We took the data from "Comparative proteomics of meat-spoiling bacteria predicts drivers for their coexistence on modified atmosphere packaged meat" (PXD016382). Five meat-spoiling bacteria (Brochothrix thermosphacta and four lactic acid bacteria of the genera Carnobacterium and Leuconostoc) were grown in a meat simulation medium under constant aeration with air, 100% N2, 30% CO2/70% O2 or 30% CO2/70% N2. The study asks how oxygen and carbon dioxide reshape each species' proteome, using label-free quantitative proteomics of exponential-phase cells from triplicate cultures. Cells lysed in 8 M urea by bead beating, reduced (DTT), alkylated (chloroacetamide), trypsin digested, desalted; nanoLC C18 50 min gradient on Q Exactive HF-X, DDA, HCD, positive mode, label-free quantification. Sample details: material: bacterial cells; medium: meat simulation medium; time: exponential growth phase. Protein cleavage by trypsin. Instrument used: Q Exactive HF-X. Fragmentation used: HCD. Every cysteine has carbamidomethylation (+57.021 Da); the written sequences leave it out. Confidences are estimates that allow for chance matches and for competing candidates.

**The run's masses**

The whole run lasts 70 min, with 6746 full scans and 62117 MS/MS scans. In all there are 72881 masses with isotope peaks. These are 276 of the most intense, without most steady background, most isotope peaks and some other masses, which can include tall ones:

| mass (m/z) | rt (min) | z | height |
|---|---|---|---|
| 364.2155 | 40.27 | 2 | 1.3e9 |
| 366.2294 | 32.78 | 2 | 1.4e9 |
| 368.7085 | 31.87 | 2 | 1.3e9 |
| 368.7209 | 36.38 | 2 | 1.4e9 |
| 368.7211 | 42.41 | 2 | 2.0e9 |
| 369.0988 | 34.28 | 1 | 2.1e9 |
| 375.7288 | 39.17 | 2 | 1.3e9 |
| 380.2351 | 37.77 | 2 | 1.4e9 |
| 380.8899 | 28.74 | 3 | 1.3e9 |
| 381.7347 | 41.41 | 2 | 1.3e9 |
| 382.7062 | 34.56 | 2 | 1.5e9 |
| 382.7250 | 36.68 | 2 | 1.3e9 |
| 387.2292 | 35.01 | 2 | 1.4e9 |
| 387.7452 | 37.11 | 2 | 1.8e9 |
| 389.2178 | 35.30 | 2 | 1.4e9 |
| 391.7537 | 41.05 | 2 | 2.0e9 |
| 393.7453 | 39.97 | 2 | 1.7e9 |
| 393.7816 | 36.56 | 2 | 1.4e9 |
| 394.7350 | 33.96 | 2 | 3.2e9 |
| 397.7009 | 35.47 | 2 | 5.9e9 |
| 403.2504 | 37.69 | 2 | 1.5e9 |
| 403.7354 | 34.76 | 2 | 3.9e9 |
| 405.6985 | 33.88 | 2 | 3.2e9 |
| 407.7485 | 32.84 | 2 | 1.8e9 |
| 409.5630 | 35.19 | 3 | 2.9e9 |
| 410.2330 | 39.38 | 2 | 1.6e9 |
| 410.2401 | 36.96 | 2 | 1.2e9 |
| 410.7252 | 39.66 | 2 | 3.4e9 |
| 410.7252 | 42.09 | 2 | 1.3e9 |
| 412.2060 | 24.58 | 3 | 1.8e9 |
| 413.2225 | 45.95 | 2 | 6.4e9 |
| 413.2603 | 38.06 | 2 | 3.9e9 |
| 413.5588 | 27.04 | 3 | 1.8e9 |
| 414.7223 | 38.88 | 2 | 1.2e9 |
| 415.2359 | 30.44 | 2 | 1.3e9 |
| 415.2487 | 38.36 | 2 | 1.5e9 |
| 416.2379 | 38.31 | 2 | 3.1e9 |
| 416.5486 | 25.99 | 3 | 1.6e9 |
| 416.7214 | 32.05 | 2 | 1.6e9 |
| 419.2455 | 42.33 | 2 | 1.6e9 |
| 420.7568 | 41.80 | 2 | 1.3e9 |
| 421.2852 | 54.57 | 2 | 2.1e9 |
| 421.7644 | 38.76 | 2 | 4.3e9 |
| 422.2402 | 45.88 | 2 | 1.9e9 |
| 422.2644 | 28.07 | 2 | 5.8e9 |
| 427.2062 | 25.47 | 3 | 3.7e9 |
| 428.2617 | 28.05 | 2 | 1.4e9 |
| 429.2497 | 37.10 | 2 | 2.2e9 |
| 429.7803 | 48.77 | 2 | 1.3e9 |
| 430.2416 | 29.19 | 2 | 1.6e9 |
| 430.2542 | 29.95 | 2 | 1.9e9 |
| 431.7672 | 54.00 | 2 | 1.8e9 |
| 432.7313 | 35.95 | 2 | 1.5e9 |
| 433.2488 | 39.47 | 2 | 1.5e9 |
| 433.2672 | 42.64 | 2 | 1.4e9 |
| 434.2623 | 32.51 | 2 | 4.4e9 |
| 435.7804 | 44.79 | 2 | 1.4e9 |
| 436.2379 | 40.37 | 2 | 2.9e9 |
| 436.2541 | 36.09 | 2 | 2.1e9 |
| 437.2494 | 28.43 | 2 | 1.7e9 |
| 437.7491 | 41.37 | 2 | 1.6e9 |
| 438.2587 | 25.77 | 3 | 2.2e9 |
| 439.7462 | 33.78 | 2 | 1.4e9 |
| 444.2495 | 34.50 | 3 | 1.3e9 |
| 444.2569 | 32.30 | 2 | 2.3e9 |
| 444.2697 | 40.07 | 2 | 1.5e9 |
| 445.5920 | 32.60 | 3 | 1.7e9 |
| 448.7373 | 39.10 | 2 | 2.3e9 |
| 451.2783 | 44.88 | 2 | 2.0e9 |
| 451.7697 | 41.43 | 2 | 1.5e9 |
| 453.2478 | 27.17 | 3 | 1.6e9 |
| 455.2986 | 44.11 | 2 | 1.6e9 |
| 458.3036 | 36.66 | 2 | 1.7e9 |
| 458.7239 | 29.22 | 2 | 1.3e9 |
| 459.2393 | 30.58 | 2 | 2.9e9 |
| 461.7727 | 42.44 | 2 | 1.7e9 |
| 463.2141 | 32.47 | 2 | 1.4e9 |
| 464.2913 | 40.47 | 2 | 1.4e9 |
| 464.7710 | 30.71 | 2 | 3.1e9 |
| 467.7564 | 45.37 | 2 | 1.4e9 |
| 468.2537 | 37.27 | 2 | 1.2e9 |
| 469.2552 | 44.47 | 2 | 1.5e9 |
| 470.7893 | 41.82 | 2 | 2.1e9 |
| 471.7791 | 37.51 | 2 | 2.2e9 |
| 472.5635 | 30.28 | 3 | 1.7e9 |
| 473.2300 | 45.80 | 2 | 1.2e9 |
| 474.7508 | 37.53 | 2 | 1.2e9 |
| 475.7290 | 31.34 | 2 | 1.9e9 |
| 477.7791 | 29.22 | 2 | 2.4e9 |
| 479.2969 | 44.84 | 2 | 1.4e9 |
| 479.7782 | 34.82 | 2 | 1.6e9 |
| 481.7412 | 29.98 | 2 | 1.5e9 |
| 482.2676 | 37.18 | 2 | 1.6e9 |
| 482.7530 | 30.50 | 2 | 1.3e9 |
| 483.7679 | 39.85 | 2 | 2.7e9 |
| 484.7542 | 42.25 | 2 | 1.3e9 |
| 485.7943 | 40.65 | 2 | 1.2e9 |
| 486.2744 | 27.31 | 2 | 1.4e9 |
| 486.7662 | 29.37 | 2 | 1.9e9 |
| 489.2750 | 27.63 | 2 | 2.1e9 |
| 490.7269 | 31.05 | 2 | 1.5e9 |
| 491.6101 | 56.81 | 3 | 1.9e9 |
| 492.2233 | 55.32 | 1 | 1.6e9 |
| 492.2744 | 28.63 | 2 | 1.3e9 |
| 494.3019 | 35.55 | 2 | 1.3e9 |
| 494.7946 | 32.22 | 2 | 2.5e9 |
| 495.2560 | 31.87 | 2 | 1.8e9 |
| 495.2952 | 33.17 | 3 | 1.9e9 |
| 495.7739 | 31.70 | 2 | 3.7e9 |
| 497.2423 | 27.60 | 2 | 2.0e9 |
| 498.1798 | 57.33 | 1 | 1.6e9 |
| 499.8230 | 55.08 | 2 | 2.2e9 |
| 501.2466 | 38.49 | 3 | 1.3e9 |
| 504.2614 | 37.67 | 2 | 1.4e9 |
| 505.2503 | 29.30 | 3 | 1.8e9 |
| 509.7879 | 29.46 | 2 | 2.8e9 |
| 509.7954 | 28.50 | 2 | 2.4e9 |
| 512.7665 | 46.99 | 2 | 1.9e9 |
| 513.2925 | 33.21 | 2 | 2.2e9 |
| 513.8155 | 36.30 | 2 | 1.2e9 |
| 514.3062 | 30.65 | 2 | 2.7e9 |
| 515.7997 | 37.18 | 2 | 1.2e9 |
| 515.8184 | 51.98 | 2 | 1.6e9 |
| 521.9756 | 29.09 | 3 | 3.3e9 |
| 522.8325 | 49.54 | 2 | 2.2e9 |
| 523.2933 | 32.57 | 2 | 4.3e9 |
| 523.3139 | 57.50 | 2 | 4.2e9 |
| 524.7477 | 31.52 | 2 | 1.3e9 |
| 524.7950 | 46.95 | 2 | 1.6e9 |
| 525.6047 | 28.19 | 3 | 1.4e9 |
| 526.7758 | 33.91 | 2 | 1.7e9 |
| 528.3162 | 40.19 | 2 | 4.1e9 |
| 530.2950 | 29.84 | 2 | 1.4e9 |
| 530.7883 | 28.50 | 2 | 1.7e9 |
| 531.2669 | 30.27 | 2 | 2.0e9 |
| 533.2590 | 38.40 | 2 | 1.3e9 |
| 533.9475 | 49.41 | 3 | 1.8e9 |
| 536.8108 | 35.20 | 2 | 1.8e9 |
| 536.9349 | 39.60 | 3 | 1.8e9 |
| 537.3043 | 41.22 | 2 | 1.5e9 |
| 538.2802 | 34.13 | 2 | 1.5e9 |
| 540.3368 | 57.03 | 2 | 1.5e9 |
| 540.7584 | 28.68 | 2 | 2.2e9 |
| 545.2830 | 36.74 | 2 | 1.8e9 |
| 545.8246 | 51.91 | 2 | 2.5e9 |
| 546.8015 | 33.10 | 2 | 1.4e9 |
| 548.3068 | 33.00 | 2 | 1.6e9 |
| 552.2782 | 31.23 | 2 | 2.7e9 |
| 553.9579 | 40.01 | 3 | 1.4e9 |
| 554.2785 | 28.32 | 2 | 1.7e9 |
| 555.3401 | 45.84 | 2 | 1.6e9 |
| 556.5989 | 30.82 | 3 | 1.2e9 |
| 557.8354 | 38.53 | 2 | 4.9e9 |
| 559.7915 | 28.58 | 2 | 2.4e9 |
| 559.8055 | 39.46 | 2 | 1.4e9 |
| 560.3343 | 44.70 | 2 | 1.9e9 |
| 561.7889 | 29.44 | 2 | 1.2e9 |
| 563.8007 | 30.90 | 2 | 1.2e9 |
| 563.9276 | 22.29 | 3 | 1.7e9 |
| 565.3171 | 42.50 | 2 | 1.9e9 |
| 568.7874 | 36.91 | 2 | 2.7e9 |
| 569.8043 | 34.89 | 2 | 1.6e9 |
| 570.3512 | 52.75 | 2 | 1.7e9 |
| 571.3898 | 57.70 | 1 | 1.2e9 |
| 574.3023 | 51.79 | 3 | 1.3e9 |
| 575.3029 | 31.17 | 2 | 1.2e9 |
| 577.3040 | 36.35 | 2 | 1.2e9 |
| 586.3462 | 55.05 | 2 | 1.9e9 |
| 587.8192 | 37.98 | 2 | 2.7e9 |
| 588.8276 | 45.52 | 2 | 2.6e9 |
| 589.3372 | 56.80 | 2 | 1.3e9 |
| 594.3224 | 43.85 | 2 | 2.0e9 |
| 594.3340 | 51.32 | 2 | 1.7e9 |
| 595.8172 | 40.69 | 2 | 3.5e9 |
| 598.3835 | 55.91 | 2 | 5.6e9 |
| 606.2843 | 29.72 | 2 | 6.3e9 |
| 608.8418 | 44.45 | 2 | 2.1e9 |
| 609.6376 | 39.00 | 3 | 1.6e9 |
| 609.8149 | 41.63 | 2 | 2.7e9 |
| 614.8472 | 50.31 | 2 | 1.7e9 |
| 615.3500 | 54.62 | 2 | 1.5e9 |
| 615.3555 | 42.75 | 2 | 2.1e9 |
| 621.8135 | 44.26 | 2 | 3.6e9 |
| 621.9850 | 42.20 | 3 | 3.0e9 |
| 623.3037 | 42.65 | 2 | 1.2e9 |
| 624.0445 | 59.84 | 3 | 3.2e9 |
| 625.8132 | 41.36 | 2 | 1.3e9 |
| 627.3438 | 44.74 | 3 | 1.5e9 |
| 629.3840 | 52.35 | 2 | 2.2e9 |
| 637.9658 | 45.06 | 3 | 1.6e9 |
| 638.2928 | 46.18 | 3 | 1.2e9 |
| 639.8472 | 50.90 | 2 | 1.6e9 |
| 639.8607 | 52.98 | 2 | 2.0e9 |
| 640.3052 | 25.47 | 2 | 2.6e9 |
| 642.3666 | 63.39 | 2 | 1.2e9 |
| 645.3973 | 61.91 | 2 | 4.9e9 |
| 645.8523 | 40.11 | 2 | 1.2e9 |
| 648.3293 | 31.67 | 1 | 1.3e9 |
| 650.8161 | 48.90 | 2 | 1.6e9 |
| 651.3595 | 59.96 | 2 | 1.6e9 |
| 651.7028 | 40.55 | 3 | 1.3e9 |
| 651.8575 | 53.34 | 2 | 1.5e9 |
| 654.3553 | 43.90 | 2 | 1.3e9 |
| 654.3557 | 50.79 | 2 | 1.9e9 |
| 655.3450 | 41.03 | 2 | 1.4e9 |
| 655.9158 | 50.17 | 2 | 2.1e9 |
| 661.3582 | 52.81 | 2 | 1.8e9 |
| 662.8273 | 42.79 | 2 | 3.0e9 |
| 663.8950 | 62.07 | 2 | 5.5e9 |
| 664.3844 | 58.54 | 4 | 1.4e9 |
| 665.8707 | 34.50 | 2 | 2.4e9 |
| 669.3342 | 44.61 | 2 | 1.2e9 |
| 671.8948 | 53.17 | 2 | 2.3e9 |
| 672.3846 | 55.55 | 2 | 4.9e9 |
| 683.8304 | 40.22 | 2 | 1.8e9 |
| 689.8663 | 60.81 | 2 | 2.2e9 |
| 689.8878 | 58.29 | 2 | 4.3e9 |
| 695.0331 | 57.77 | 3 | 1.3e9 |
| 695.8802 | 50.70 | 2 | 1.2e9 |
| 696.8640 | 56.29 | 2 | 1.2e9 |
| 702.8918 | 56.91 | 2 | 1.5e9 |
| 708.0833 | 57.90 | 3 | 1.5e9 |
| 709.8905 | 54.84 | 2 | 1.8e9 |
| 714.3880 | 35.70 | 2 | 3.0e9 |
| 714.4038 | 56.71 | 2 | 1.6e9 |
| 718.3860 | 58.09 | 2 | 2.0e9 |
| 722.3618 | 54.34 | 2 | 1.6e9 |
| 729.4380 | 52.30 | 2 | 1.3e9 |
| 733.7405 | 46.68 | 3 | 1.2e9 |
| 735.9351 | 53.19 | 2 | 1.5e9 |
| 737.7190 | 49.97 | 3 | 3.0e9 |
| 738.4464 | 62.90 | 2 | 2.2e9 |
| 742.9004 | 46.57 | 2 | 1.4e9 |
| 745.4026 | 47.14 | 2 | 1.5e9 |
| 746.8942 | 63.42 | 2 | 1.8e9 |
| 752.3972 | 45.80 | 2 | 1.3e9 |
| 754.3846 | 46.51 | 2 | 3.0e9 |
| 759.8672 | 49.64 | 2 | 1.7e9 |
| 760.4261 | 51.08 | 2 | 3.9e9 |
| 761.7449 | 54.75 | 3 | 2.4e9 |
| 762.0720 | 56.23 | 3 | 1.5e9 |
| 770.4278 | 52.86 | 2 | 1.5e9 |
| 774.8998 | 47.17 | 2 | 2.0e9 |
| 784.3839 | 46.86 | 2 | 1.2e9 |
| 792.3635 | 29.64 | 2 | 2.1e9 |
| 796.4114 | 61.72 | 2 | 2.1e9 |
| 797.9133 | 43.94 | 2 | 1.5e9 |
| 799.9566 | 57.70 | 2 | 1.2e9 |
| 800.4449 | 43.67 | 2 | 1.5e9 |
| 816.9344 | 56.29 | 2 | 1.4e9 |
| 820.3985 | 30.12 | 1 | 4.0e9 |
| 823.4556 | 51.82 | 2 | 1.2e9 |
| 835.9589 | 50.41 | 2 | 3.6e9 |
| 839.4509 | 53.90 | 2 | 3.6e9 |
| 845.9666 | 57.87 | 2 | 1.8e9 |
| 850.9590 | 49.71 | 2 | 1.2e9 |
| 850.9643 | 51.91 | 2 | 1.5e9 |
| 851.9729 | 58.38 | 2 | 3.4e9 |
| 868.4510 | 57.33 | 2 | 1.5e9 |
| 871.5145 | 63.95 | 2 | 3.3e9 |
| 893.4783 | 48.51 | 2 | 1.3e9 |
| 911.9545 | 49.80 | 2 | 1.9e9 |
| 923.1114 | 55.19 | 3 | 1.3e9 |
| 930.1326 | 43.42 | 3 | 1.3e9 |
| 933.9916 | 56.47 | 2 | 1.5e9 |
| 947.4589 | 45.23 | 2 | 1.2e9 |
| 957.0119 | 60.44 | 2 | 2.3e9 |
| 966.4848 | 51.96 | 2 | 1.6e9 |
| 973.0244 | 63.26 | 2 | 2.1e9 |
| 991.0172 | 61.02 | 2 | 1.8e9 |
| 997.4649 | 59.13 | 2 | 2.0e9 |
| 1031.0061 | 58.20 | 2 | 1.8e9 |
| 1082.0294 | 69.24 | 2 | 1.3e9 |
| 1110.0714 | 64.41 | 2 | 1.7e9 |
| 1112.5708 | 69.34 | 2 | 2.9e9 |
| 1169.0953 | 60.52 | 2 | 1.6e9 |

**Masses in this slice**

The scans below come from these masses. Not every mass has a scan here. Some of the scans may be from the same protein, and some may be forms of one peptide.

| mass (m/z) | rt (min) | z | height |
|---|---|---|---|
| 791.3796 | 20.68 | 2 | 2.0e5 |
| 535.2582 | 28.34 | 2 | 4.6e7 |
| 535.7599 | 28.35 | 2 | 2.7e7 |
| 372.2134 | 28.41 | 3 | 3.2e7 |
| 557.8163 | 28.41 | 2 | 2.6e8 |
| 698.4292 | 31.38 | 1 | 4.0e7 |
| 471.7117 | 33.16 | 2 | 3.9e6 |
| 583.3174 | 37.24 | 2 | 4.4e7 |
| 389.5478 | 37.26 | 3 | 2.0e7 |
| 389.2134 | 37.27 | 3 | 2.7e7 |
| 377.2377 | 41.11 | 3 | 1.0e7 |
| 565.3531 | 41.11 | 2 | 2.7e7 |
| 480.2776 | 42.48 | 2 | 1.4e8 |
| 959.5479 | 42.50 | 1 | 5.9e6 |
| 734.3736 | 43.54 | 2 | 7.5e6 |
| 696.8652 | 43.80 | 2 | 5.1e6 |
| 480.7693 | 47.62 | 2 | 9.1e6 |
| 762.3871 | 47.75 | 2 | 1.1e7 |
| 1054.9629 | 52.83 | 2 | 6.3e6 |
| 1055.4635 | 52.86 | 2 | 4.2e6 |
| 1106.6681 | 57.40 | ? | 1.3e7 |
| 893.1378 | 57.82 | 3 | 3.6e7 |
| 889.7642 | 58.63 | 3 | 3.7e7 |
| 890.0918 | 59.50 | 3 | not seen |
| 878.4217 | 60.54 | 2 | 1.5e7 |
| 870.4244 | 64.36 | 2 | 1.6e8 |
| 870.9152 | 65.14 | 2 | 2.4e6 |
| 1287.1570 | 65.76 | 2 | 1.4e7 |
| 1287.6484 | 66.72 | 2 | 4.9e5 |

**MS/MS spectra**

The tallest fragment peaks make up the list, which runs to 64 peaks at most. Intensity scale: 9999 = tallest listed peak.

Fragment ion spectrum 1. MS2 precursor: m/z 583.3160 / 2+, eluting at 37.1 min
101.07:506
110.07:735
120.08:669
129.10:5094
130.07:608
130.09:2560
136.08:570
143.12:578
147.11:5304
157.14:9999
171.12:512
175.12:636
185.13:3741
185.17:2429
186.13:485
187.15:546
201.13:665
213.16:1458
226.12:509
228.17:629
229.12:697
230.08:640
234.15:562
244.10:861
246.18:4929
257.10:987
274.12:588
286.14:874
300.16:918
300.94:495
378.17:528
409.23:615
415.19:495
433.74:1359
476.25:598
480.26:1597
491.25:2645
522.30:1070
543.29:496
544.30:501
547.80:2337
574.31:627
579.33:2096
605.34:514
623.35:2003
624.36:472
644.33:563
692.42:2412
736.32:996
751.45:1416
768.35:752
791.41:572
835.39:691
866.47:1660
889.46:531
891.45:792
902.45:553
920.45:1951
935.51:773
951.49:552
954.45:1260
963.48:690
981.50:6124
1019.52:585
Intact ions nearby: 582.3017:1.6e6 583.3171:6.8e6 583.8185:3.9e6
Putative peptide: ALDDKTFEVK (99%)
Peak identities:
F immonium 120.08
y1-H2O 129.10
y1-NH3 130.09
y1 147.11
a2 157.14
b2 185.13
internal LD-CO 201.13
y2-H2O 228.17
internal LD 229.12
y2 246.18
b3 300.16
internal TFE 378.17
b4 415.19
y7^2 433.74
y8^2 491.25
y4 522.30
b5 543.29
y9^2 547.80
p-H2O^2 574.31
y5-H2O 605.34
y5 623.35
b6 644.33
y6 751.45
b7 791.41
y7 866.47
b8-H2O 902.45
b8 920.45
y8-H2O 963.48
y8 981.50
b9 1019.52
Likely also present: DNNQIVAAYR, 2+, precursor 582.30. Ions: y1 175.12, b2 230.08, y3 409.23, y4 480.26, y5 579.33, y6 692.42

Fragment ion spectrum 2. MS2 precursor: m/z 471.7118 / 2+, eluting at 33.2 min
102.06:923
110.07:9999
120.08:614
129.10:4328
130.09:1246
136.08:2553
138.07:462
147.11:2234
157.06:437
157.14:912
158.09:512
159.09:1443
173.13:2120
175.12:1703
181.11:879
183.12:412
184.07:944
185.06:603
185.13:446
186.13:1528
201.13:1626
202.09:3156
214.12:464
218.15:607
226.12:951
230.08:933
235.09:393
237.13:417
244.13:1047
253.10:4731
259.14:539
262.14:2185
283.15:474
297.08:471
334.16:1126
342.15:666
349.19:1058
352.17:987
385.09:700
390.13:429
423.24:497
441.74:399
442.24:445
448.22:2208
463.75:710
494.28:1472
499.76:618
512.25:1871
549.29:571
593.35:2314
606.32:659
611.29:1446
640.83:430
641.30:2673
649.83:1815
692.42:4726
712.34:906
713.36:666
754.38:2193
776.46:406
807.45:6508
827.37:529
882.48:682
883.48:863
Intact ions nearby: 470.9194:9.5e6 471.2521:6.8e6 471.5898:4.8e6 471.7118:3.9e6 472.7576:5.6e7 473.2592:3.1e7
Putative peptide: NDTYWDK via the M+1 peak (99%)
Peak identities:
y1-H2O 129.10
y1-NH3 130.09
Y immonium 136.08
y1 147.11
W immonium 159.09
a2 202.09
b2 230.08
y2-H2O 244.13
y2 262.14
y3 448.22
y4 611.29
y5 712.34
y6 827.37

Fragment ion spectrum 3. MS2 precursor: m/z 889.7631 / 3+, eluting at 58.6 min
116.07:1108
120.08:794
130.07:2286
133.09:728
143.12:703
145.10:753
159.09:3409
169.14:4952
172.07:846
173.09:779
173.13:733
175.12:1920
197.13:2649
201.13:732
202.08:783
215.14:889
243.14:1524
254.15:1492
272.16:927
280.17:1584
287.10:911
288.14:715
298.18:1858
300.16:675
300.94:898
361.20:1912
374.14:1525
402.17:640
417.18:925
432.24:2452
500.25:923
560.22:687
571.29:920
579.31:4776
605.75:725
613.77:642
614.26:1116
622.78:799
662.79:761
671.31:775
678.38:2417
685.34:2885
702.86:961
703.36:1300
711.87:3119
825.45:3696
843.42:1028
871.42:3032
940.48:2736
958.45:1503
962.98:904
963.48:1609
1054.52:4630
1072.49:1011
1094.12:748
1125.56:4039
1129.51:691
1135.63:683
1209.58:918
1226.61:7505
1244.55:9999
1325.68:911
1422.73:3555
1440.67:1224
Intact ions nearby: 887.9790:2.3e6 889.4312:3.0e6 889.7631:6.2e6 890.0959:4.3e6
Putative peptide: IRDDANWSNGDPVTANDFVFAWR via the M+1 peak (99%)
Peak identities:
F immonium 120.08
internal TA-CO 145.10
W immonium 159.09
internal PV-CO 169.14
internal NG 172.07
internal TA 173.09
internal VT-CO 173.13
y1 175.12
internal PV 197.13
internal VT 201.13
internal SN 202.08
internal VTA-H2O 254.15
internal VTA 272.16
internal PVT-H2O 280.17
internal NGD 287.10
internal PVT 298.18
y2 361.20
internal SNGD 374.14
internal TAND 402.17
y3 432.24
b4 500.25
b5 571.29
y4 579.31
b11-H2O^2 613.77
b11-NH3^2 614.26
b11^2 622.78
b12-NH3^2 662.79
b12^2 671.31
y5 678.38
b6 685.34
y12-H2O^2 702.86
y12-NH3^2 703.36
y12^2 711.87
y6 825.45
a7 843.42
b7 871.42
y7 940.48
b8 958.45
y8 1054.52
b9 1072.49
y9 1125.56
b10 1129.51
y10-NH3 1209.58
y10 1226.61
b11 1244.55
y11 1325.68
y12 1422.73
b13 1440.67

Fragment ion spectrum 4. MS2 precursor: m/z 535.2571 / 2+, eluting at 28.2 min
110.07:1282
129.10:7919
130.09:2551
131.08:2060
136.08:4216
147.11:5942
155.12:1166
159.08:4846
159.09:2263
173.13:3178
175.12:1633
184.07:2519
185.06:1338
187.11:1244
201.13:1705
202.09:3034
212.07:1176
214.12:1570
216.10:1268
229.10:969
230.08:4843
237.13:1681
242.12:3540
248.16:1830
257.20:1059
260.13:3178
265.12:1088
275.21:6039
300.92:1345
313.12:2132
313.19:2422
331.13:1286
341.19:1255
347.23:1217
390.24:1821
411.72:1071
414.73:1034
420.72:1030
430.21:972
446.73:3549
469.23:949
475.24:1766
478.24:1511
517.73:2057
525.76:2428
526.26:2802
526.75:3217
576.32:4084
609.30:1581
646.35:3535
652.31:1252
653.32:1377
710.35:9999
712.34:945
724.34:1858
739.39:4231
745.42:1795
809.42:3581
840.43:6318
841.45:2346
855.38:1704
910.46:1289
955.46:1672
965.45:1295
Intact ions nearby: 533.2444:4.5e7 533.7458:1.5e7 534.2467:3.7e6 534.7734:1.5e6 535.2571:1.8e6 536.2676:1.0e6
Putative peptide: NDTYWDKK (99%)
Peak identities:
y1-H2O 129.10
y1-NH3 130.09
Y immonium 136.08
y1 147.11
W immonium 159.09
a2 202.09
b2-H2O 212.07
b2 230.08
y2-H2O 257.20
y2 275.21
b3-H2O 313.12
b3 331.13
y3 390.24
y6-H2O^2 411.72
y6^2 420.72
internal WDK 430.21
y7-H2O^2 469.23
y7^2 478.24
p-NH3^2 526.75
y4 576.32
y5 739.39
y6 840.43
y7 955.46
Likely also present: TGTVTM(+15.99)DVTK, 2+, precursor 534.77. Ions: b2 159.08, y2 248.16, b3 260.13, y3 347.23, y5 609.30, y6 710.35, y7 809.42

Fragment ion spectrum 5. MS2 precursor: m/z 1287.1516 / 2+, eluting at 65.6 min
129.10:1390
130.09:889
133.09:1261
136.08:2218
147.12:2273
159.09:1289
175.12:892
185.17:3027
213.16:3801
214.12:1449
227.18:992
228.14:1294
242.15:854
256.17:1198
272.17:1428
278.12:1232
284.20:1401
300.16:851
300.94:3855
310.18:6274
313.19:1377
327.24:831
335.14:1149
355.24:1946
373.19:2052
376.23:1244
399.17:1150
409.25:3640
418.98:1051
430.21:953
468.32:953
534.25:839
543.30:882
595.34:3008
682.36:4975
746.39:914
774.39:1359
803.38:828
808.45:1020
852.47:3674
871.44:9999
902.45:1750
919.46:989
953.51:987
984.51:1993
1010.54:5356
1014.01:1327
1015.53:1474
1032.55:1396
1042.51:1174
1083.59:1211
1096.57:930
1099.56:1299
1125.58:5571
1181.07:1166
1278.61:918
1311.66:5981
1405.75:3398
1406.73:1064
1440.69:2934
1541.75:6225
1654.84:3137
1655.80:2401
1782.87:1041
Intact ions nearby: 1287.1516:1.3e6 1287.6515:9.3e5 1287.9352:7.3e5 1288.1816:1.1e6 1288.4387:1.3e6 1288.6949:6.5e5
Putative peptide: LVYNGPFQLTEWDGTGLSWVYK (99%)
Peak identities:
y1-H2O 129.10
y1-NH3 130.09
Y immonium 136.08
y1 147.12
W immonium 159.09
a2 185.17
b2 213.16
internal QL 242.15
internal YN 278.12
y2 310.18
internal YNG 335.14
internal PFQ 373.19
b3 376.23
y3 409.25
internal GPFQ 430.21
y4 595.34
y5 682.36
b7-NH3 774.39
y7 852.47
b8-NH3 902.45
b8 919.46
y8 953.51
y9 1010.54
y17^2 1014.01
b9-NH3 1015.53
b9 1032.55
y18^2 1042.51
y19^2 1099.56
y10 1125.58
y20^2 1181.07
p-NH3^2 1278.61
y11 1311.66
y12 1440.69
y13 1541.75
y14 1654.84
y15 1782.87

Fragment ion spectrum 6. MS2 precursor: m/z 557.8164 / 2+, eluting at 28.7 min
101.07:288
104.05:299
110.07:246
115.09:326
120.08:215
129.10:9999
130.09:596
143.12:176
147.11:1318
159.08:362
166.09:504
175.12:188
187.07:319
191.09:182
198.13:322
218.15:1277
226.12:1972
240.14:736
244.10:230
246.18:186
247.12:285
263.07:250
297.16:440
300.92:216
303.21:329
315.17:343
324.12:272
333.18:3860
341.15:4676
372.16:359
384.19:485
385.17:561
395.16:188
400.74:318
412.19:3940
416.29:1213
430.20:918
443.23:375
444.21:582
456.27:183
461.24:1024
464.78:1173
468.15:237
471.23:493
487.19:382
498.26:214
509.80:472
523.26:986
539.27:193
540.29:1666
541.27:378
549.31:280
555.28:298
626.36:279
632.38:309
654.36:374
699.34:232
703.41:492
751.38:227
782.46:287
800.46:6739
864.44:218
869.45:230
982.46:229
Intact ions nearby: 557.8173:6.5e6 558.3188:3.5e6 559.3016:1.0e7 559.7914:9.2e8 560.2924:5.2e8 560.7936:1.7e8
Putative peptide: GEKPATDLGVK (99%)
Peak identities:
y1-H2O 129.10
y1-NH3 130.09
y1 147.11
a2 159.08
b2 187.07
y2 246.18
b3-H2O 297.16
y3 303.21
b3 315.17
internal PATD 385.17
y8^2 400.74
y4 416.29
y9-NH3^2 456.27
y9^2 464.78
internal PATDL 498.26
internal PATDLG 555.28
y6 632.38
b7 699.34
y7 703.41
y8-H2O 782.46
y8 800.46
b9 869.45

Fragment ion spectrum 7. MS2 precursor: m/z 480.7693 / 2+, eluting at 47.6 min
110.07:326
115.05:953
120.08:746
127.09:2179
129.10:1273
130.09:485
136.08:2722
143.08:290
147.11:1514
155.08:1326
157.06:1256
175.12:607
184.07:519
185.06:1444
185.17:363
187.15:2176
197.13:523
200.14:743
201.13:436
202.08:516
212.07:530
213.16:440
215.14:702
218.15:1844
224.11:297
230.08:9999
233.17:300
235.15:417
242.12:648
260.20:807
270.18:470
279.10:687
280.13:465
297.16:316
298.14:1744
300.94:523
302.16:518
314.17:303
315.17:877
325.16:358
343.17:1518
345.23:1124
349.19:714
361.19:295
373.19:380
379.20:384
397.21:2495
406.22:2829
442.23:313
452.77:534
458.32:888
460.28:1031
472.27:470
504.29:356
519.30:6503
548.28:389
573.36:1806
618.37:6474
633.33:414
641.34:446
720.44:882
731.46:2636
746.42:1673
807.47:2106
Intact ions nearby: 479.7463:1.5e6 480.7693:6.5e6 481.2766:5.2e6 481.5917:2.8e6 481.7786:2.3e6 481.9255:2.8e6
Putative peptide: N(+0.98)NIVLGMAK (60%); alternatively NN(+0.98)IVLGMAK (40%)
Peak identities for the leading candidate:
y1-H2O 129.10
y1-NH3 130.09
y1 147.11
internal IV-CO 185.17
y2-H2O 200.14
y2-NH3 201.13
a2 202.08
b2-H2O 212.07
internal IV 213.16
y2 218.15
b2 230.08
internal VLG 270.18
internal LGM 302.16
a3 315.17
b3-H2O 325.16
b3 343.17
y3 349.19
internal LGMA 373.19
y4 406.22
b4 442.23
y5 519.30
y6 618.37
y7 731.46

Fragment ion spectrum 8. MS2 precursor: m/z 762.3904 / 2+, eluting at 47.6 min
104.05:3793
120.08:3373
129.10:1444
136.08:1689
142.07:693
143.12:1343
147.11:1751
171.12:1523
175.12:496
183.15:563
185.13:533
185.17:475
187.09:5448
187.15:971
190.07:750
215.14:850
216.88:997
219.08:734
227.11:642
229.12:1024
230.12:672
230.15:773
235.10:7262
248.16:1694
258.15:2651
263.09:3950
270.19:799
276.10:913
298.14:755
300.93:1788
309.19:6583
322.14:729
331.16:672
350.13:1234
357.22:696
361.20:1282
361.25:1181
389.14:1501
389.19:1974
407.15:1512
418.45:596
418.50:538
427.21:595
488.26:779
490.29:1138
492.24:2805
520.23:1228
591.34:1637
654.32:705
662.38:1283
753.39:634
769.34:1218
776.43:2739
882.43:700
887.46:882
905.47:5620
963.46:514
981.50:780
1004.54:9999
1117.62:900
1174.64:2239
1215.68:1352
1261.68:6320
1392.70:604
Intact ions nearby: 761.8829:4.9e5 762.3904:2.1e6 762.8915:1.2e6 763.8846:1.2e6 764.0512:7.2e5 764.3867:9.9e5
Putative peptide: MMSGIVENATEITK (99%)
Peak identities:
M immonium 104.05
y1-H2O 129.10
internal GI-CO 143.12
y1 147.11
internal GI 171.12
internal IT-CO 187.15
internal IT 215.14
internal MS 219.08
internal VE 229.12
y2-H2O 230.15
a2 235.10
y2 248.16
internal SGI 258.15
b2 263.09
internal GIV 270.19
internal MSG 276.10
b3 350.13
internal SGIV 357.22
y3 361.25
b4-H2O 389.14
internal MSGI 389.19
b4 407.15
y4 490.29
a5 492.24
b5 520.23
y5 591.34
y6 662.38
p-H2O^2 753.39
y7 776.43
y8-H2O 887.46
y8 905.47
y9 1004.54
y10 1117.62
y11 1174.64
y12 1261.68
y13 1392.70

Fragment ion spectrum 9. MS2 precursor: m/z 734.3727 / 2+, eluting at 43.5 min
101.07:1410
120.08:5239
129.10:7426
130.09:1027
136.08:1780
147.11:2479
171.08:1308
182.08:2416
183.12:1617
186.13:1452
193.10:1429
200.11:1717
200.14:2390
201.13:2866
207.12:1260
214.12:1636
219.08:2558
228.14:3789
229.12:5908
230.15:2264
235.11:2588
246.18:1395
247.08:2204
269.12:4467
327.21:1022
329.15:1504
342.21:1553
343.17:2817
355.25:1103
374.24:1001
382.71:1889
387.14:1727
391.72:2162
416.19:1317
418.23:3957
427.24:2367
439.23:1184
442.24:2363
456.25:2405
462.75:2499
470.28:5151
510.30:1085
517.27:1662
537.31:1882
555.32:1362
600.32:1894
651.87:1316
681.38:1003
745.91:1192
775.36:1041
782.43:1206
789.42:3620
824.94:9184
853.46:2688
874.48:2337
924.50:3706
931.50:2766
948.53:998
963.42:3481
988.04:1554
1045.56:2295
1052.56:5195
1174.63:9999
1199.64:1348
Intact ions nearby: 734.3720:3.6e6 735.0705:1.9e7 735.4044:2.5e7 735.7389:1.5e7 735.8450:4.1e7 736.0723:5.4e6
Putative peptide: RVVDPNTAAQFSY (99%)
Peak identities:
Q immonium 101.07
F immonium 120.08
Y immonium 136.08
y1 182.08
y2 269.12
b3 355.25
b7-H2O^2 382.71
b7^2 391.72
y3 416.19
b8-H2O^2 418.23
b8^2 427.24
b9^2 462.75
b4 470.28
b11^2 600.32
b6 681.38
b7 782.43
b8 853.46
b9 924.50
b10 1052.56
b11 1199.64

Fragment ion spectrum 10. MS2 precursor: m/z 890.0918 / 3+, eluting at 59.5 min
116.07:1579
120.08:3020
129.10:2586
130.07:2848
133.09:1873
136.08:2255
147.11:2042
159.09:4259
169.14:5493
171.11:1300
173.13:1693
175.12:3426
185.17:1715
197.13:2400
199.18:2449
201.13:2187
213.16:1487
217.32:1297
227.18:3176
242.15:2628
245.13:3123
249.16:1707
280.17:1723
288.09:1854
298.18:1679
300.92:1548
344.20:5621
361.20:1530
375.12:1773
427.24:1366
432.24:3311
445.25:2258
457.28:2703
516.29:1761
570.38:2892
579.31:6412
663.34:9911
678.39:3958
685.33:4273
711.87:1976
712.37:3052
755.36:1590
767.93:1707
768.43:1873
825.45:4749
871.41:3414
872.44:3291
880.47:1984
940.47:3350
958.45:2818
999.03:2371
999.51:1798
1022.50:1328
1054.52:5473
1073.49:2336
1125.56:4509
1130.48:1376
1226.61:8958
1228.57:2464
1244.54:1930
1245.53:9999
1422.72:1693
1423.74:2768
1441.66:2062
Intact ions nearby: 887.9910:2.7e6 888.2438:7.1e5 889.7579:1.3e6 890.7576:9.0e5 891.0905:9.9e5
Putative peptide: IRDDANWSN(+0.98)GDPVTANDFVFAWR via the M+1 peak (90%)
Peak identities:
F immonium 120.08
W immonium 159.09
internal PV-CO 169.14
internal VT-CO 173.13
y1 175.12
internal PV 197.13
internal VT 201.13
internal PVT-H2O 280.17
internal N(+0.98)GD 288.09
internal PVT 298.18
y2 361.20
internal SN(+0.98)GD 375.12
y3 432.24
y4 579.31
y11^2 663.34
y5 678.39
b6 685.33
y12^2 711.87
y12^2 iso1 712.37
y6 825.45
b7 871.41
y7 940.47
b8 958.45
y8 1054.52
b9 1073.49
y9 1125.56
y10 1226.61
b11 1245.53
y12 1422.72
b13 1441.66

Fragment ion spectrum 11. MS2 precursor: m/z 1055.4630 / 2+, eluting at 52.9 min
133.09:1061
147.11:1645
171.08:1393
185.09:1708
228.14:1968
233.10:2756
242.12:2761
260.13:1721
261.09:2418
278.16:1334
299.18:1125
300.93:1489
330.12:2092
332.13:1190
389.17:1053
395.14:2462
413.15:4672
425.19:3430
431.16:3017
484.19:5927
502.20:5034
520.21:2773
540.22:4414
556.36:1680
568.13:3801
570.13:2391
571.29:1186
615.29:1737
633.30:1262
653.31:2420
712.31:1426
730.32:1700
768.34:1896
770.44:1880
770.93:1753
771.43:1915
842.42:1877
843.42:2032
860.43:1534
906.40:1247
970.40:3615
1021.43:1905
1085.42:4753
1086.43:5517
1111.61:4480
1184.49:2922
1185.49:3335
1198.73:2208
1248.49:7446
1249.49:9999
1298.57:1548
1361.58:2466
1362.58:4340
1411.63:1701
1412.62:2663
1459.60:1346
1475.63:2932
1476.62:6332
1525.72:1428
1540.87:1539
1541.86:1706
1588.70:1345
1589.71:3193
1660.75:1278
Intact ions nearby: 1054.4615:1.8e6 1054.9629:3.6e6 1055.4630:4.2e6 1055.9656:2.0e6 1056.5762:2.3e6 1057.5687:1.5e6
Putative peptide: EMSTALNLYDSDDIDM(+15.99)MK via the M+2 peak (90%); alternatively EMSTALNLYDSDDIDMM(+15.99)K via the M+2 peak (5%)
Peak identities for the leading candidate:
y1 147.11
a2 233.10
internal STA-H2O 242.12
internal STA 260.13
b2 261.09
y2 278.16
internal ALN 299.18
b3-H2O 330.12
y3 425.19
b4-H2O 431.16
b5-H2O 502.20
b5 520.21
y4 540.22
b6-H2O 615.29
b6 633.30
y5 653.31
b7-NH3 730.32
y6 768.34
b8-H2O 842.42
b8-H2O iso1 843.42
b8 860.43
y8-CH4SO 906.40
y8 970.40
y9-CH4SO 1021.43
y9 1085.42
y9 iso1 1086.43
y10-CH4SO 1184.49
y10-CH4SO iso1 1185.49
y10 1248.49
y10 iso1 1249.49
y11 1361.58
y11 iso1 1362.58
y12-CH4SO 1411.63
y12-CH4SO iso1 1412.62
y12 1475.63
y12 iso1 1476.62
y13 1588.70
y13 iso1 1589.71

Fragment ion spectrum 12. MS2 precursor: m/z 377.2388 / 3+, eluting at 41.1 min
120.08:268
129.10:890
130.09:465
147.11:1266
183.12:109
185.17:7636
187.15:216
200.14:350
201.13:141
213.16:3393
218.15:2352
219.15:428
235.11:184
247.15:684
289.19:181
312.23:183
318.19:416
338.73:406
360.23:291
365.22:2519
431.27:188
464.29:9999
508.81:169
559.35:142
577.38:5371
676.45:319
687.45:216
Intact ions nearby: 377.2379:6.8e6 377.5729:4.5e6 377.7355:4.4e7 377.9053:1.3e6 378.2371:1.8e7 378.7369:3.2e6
Putative peptide: LDTIKVDVVK (90%)
Peak identities:
y1-NH3 130.09
y1 147.11
a2 201.13
y9^2 508.81
y5 559.35
y6 687.45

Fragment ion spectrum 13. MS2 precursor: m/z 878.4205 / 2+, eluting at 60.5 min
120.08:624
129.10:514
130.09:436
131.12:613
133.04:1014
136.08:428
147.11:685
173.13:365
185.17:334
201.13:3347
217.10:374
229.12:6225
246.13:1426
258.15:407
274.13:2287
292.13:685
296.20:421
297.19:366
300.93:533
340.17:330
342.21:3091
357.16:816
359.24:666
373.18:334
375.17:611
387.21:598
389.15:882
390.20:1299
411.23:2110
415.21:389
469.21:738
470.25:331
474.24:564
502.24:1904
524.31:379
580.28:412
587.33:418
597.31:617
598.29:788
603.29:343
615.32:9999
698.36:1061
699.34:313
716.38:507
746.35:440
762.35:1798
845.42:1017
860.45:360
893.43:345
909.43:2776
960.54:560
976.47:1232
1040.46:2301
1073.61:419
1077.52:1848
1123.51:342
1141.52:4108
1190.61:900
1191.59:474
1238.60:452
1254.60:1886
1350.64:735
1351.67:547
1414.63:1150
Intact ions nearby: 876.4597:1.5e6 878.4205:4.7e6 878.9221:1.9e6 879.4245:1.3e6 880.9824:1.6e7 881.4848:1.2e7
Putative peptide: DLLCLTMFM(+15.99)PQNEK (98%)
Peak identities:
F immonium 120.08
y1-H2O 129.10
y1-NH3 130.09
C(cam) immonium 133.04
y1 147.11
a2 201.13
b2 229.12
internal LC-CO 246.13
y2-H2O 258.15
internal LC 274.13
internal PQN 340.17
b3 342.21
internal CLT-H2O 357.16
y3-NH3 373.18
internal CLT 375.17
internal LLC 387.21
y3 390.20
internal PQNE 469.21
b4 502.24
b5-H2O 597.31
y5-NH3 598.29
b6-H2O 698.36
b6 716.38
y6 762.35
y7-CH4SO 845.42
y7 909.43
y8-CH4SO 976.47
y8 1040.46
y9-CH4SO 1077.52
b9-H2O 1123.51
b9 1141.52
y10-CH4SO 1190.61
y10 1254.60
y11-CH4SO 1350.64
y11 1414.63

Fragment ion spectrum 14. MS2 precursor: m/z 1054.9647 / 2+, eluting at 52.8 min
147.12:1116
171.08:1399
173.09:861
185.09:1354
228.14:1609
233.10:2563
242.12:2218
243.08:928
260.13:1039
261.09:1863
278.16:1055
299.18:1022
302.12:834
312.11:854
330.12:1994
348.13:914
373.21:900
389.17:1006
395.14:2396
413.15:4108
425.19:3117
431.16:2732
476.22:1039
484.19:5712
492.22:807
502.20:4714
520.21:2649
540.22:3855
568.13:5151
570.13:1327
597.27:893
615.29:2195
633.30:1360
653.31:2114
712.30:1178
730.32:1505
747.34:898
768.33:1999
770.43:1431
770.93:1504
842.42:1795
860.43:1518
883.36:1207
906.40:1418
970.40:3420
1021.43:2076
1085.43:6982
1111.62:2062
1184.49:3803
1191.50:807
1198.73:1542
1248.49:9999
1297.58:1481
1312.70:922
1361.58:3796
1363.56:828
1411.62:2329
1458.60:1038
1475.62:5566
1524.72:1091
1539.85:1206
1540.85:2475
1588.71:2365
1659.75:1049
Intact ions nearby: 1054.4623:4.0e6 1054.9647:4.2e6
Putative peptide: EMSTALNLYDSDDIDM(+15.99)MK via the M+1 peak (90%); alternatively EMSTALNLYDSDDIDMM(+15.99)K via the M+1 peak (5%)
Peak identities for the leading candidate:
y1 147.12
internal TA 173.09
internal LN 228.14
a2 233.10
internal STA-H2O 242.12
b2-H2O 243.08
internal STA 260.13
b2 261.09
y2 278.16
internal ALN 299.18
b3-H2O 330.12
b3 348.13
internal STAL 373.21
y3 425.19
b4-H2O 431.16
y4-CH4SO 476.22
a5 492.22
b5-H2O 502.20
b5 520.21
y4 540.22
b6-H2O 615.29
b6 633.30
y5 653.31
b7-NH3 730.32
b7 747.34
y6 768.33
b8-H2O 842.42
b8 860.43
y7 883.36
y8-CH4SO 906.40
y8 970.40
y9-CH4SO 1021.43
y9 1085.43
y10-CH4SO 1184.49
y10 1248.49
y11-CH4SO 1297.58
y11 1361.58
y12-CH4SO 1411.62
y12-NH3 1458.60
y12 1475.62
y13 1588.71
y14 1659.75

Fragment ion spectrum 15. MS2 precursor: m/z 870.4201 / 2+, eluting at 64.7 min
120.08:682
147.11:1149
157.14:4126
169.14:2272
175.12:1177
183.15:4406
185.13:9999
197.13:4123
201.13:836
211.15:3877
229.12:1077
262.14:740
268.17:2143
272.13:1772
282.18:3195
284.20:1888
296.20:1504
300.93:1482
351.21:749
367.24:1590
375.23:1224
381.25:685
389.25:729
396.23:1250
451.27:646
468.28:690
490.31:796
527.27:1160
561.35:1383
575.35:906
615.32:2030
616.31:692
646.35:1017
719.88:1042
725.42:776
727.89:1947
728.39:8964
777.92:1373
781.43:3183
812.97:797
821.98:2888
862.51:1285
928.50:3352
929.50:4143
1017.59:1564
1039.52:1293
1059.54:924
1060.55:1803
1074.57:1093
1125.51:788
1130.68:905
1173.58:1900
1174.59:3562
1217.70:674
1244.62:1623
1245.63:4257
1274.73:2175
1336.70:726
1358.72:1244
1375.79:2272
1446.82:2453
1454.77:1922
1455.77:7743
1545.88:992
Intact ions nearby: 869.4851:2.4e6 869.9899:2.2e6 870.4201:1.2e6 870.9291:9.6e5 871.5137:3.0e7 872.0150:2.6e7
Relative to scan 13, this peptide measures about 16.00 Da lighter. The peaks in common include that scan's b2 and y1. Shifted by that mass: that scan's b9 to 1125.51.
Putative peptide: DLLCLTMFMPQNEK (90%)
Peak identities:
F immonium 120.08
y1 147.11
a2 201.13
b2 229.12
b5 615.32
b9 1125.51

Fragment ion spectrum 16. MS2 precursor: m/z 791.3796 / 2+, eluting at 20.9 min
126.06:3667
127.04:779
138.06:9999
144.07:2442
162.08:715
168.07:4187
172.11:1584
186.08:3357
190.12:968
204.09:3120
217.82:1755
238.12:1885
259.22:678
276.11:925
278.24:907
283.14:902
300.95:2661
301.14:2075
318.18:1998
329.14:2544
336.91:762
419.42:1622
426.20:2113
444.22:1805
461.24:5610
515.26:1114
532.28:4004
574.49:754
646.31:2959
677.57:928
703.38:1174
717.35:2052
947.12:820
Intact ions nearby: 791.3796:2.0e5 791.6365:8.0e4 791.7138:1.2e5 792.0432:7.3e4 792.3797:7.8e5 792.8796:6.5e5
Putative peptide: VTLEM(+15.99)LSDDTENAK (60%); alternatively another sequence or form (40%)
Peak identities:
y4-NH3 444.22
y4 461.24
b6 703.38

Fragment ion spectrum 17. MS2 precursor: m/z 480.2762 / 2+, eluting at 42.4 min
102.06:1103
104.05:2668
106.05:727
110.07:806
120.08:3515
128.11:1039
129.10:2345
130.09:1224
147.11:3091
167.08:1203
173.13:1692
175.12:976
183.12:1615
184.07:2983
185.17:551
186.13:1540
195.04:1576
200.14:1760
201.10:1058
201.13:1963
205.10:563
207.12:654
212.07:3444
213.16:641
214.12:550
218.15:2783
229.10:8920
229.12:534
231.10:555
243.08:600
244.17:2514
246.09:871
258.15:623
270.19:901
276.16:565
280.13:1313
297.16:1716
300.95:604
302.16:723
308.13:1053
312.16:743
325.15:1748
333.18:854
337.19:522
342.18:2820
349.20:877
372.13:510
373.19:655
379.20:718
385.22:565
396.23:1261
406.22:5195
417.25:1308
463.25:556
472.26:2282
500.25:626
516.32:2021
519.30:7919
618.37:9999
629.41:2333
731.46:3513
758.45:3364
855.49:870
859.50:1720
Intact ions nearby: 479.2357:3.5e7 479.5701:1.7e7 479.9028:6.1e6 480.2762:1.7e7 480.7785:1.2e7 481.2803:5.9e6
Putative peptide: NNIVLGMAK (99%)
Peak identities:
M immonium 104.05
y1-H2O 129.10
y1-NH3 130.09
y1 147.11
internal IV-CO 185.17
y2-H2O 200.14
a2 201.10
y2-NH3 201.13
b2-NH3 212.07
internal IV 213.16
y2 218.15
b2 229.10
internal VLG 270.19
internal LGM 302.16
b3-NH3 325.15
b3 342.18
y3 349.20
y4 406.22
y5 519.30
y6 618.37
y7 731.46

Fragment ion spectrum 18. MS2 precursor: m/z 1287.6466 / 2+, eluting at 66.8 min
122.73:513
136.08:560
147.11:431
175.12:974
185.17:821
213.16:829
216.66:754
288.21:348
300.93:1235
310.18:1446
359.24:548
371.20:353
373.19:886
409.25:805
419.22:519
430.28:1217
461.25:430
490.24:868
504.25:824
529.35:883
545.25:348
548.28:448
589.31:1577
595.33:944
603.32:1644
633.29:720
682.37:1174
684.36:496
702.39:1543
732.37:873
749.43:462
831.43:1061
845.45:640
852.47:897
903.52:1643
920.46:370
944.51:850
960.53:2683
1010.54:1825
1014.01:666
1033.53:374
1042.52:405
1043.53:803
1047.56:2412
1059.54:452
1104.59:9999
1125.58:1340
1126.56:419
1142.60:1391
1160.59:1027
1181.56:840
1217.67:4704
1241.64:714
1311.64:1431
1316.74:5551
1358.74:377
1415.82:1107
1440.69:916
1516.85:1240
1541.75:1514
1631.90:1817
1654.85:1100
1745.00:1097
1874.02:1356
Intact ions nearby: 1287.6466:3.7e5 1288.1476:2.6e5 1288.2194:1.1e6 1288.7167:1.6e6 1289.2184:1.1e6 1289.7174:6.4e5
Relative to scan 5, the neutral mass is about 0.99 Da heavier. Shared peaks include that scan's y9, y10, y11, y12, y13, y14, y17^2 and y18^2. Shifted by that mass, divided by the ion's charge: that scan's b8 to 920.46, b9 to 1033.53, y20^2 to 1181.56.
Putative peptide: LVYN(+0.98)GPFQLTEWDGTGLSWVYK (95%)
Peak identities:
Y immonium 136.08
y1 147.11
a2 185.17
b2 213.16
y2 310.18
internal PFQ 373.19
y3 409.25
b5 548.28
y4 595.33
y5 682.37
y7 852.47
b8 920.46
y9 1010.54
y17^2 1014.01
b9 1033.53
y18^2 1042.52
y10 1125.58
y20^2 1181.56
y11 1311.64
y12 1440.69
y13 1541.75
y14 1654.85

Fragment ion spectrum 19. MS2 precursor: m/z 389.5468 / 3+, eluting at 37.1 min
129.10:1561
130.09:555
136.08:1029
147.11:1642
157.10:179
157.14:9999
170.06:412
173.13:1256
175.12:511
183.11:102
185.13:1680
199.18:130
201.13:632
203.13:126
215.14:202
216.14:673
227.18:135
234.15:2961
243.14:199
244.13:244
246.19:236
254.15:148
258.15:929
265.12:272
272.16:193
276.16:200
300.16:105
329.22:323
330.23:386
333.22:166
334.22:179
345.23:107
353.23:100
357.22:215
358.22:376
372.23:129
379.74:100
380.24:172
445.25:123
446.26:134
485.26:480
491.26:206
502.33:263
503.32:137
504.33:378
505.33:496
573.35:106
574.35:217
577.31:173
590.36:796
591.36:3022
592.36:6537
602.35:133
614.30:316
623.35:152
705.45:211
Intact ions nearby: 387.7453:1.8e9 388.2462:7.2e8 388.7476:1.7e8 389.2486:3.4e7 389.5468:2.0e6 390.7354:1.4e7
Putative peptide: ALDDKTFEVK via the M+1 peak (65%); alternatively another sequence or form (35%)
Peak identities:
y1-H2O 129.10
y1-NH3 130.09
y1 147.11
a2 157.14
b2 185.13
y2 246.19
a3 272.16
b3 300.16
y3-H2O 357.22
y8^2 491.26
y5 623.35

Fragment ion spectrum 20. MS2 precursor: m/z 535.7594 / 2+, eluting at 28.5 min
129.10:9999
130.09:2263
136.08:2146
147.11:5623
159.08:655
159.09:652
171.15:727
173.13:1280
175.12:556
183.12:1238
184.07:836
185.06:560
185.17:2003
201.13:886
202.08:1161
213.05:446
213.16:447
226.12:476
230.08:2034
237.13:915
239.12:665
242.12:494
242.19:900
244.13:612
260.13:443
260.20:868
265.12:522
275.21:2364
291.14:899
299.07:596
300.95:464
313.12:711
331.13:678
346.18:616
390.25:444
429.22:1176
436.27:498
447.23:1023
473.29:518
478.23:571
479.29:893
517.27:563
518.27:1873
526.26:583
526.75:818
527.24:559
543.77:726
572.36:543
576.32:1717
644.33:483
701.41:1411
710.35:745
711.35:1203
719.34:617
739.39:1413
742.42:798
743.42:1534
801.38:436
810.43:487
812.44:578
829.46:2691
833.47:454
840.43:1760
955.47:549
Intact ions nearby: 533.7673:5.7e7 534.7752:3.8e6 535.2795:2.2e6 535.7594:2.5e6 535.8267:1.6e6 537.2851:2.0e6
Putative peptide: NDTYWDKK via the M+1 peak (99%)
Peak identities:
y1-H2O 129.10
y1-NH3 130.09
Y immonium 136.08
y1 147.11
W immonium 159.09
a2 202.08
b2-NH3 213.05
b2 230.08
y2 275.21
b3-H2O 313.12
b3 331.13
y7^2 478.23
p-NH3^2 526.75
y4 576.32
y5 739.39
y6 840.43
y7 955.47

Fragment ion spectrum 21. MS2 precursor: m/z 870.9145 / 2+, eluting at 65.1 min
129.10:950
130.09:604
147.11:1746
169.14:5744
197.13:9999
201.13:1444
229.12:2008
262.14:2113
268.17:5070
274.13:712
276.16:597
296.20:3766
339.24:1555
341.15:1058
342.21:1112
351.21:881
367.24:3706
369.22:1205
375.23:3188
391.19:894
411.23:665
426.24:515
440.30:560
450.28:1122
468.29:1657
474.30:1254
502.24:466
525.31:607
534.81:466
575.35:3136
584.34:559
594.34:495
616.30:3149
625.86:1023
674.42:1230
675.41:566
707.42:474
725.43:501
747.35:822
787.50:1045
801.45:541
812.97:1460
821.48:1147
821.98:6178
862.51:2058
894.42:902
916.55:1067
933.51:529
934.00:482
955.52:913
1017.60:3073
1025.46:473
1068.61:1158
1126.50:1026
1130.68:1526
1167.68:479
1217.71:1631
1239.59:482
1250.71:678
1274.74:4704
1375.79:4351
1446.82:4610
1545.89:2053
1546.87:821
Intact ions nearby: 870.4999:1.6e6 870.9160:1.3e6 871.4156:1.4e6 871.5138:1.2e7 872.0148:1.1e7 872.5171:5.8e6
Against scan 13, the neutral mass is about 15.01 Da lighter. Shared peaks include scan 13's b2, b3, b4 and y1. Moved by the same mass: that scan's y6 to 747.35, y7 to 894.42, y8 to 1025.46, y10 to 1239.59.
Putative peptide: DLLCLTMFMPQN(+0.98)EK (90%)
Peak identities:
y1-H2O 129.10
y1-NH3 130.09
y1 147.11
a2 201.13
b2 229.12
y2 276.16
b3 342.21
y3 391.19
b4 502.24
y5 616.30
y6 747.35
y7 894.42
y8 1025.46
y9 1126.50
y10 1239.59

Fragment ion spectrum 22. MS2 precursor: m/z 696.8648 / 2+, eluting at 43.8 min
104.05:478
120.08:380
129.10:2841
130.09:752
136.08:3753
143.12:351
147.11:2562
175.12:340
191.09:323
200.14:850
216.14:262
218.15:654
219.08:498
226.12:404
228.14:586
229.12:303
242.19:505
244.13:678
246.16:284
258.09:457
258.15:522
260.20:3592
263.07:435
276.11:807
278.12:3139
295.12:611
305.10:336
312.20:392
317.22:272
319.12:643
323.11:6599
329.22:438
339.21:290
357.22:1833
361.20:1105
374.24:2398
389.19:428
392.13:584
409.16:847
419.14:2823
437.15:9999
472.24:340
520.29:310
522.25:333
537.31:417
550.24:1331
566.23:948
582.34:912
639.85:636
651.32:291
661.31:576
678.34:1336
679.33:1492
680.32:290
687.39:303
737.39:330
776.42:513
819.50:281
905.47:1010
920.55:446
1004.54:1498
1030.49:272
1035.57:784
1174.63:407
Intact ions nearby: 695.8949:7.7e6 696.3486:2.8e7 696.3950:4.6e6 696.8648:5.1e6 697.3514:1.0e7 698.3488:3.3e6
Compared with scan 8, the neutral mass is about 131.05 Da lighter. The peaks in common include that scan's y1, y7, y8, y9 and y11. Moved by the same mass: that scan's b5 to 389.19 (b4 here).
Putative peptide: MSGIVENATEITK (90%)
Peak identities:
M immonium 104.05
y1-H2O 129.10
y1-NH3 130.09
y1 147.11
a2 191.09
b2 219.08
b3-H2O 258.09
b3 276.11
a4 361.20
b4 389.19
y7 776.42
y8 905.47
y9 1004.54
y11 1174.63

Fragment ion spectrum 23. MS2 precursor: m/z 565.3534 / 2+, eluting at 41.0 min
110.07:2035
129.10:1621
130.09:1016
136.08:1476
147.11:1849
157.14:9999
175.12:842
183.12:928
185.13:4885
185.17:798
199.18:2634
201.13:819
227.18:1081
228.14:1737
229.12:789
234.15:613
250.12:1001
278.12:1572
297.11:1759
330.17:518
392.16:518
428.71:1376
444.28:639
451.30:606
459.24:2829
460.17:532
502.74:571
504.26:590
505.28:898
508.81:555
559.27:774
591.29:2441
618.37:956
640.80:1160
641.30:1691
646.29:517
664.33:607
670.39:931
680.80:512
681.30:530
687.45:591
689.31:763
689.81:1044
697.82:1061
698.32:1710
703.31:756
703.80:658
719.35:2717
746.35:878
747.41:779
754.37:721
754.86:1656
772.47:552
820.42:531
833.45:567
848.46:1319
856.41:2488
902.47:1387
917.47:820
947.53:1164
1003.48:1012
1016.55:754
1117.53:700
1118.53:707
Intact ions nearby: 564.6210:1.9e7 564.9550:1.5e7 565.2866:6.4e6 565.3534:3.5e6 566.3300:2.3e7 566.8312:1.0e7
Same neutral mass as scan 12, in a different charge state and at about the same time. Shared peaks include that scan's y1, y6 and y9^2.
Putative peptide: LDTIKVDVVK (90%)
Peak identities:
y1-H2O 129.10
y1-NH3 130.09
y1 147.11
a2 201.13
b2 229.12
b3 330.17
y8^2 451.30
y9^2 508.81
y6 687.45
Likely also present: AIVTEIAGTTR, 2+, precursor 566.33. Ions: y1 175.12, b2 185.13, y5 505.28, y6 618.37, y7 747.41, y8 848.46, y9 947.53

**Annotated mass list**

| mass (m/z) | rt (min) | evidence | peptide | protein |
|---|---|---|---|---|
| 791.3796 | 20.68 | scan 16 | VTLEM(+15.99)LSDDTENAK (uncertain) | a variant or close relative of Peptide ABC transporter substrate-binding protein (A0AAW8R9B1), if the peptide is right |
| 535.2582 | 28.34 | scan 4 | NDTYWDKK | Peptide ABC transporter substrate-binding protein (A0AAW8R9B1) |
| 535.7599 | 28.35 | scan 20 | NDTYWDKK via the M+1 peak | Peptide ABC transporter substrate-binding protein (A0AAW8R9B1) |
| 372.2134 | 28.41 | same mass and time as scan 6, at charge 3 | GEKPATDLGVK | Peptide ABC transporter substrate-binding protein (A0AAW8R9B1) |
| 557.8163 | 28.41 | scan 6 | GEKPATDLGVK | Peptide ABC transporter substrate-binding protein (A0AAW8R9B1) |
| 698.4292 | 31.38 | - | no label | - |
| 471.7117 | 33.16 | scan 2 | NDTYWDK via the M+1 peak | Peptide ABC transporter substrate-binding protein (A0AAW8R9B1) |
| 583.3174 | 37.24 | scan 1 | ALDDKTFEVK | Peptide ABC transporter substrate-binding protein (A0AAW8R9B1) |
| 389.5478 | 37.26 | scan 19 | ALDDKTFEVK via the M+1 peak (uncertain) | Peptide ABC transporter substrate-binding protein (A0AAW8R9B1), if the peptide is right |
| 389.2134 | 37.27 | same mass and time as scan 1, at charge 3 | ALDDKTFEVK | Peptide ABC transporter substrate-binding protein (A0AAW8R9B1) |
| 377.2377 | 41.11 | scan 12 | LDTIKVDVVK | Peptide ABC transporter substrate-binding protein (A0AAW8R9B1) |
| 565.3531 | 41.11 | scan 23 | LDTIKVDVVK | Peptide ABC transporter substrate-binding protein (A0AAW8R9B1) |
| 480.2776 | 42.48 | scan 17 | NNIVLGMAK | Peptide ABC transporter substrate-binding protein (A0AAW8R9B1) |
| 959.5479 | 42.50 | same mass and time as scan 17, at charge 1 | NNIVLGMAK | Peptide ABC transporter substrate-binding protein (A0AAW8R9B1) |
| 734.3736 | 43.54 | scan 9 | RVVDPNTAAQFSY | Peptide ABC transporter substrate-binding protein (A0AAW8R9B1) |
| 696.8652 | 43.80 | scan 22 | MSGIVENATEITK | Peptide ABC transporter substrate-binding protein (A0AAW8R9B1) |
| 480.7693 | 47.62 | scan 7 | N(+0.98)NIVLGMAK (site uncertain) | Peptide ABC transporter substrate-binding protein (A0AAW8R9B1) |
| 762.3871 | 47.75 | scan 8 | MMSGIVENATEITK | Peptide ABC transporter substrate-binding protein (A0AAW8R9B1) |
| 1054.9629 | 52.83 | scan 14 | EMSTALNLYDSDDIDM(+15.99)MK via the M+1 peak (site uncertain) | Peptide ABC transporter substrate-binding protein (A0AAW8R9B1) |
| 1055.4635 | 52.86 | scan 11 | EMSTALNLYDSDDIDM(+15.99)MK via the M+2 peak (site uncertain) | Peptide ABC transporter substrate-binding protein (A0AAW8R9B1) |
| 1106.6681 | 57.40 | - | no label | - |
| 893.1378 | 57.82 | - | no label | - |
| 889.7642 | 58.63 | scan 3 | IRDDANWSNGDPVTANDFVFAWR via the M+1 peak | Peptide ABC transporter substrate-binding protein (A0AAW8R9B1) |
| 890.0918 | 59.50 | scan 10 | IRDDANWSN(+0.98)GDPVTANDFVFAWR via the M+1 peak | Peptide ABC transporter substrate-binding protein (A0AAW8R9B1) |
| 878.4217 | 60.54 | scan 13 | DLLCLTMFM(+15.99)PQNEK | Peptide ABC transporter substrate-binding protein (A0AAW8R9B1) |
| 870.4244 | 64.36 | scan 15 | DLLCLTMFMPQNEK | Peptide ABC transporter substrate-binding protein (A0AAW8R9B1) |
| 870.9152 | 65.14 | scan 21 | DLLCLTMFMPQN(+0.98)EK | Peptide ABC transporter substrate-binding protein (A0AAW8R9B1) |
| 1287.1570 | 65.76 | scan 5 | LVYNGPFQLTEWDGTGLSWVYK | Peptide ABC transporter substrate-binding protein (A0AAW8R9B1) |
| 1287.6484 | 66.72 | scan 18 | LVYN(+0.98)GPFQLTEWDGTGLSWVYK | Peptide ABC transporter substrate-binding protein (A0AAW8R9B1) |

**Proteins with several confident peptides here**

- Scans 1, 2, 3, 4, 5, 6, 7, 8, 9, 10, 11, 12, 13, 14, 15, 17, 18, 20, 21, 22 and 23: 13 peptides of Peptide ABC transporter substrate-binding protein (MX635_07645, A0AAW8R9B1). These scans cover residues 86-94, 110-180, 190-203, 219-240, 242-249 and 253-280 of its 559 residues. Scans 16 and 19 may belong here too.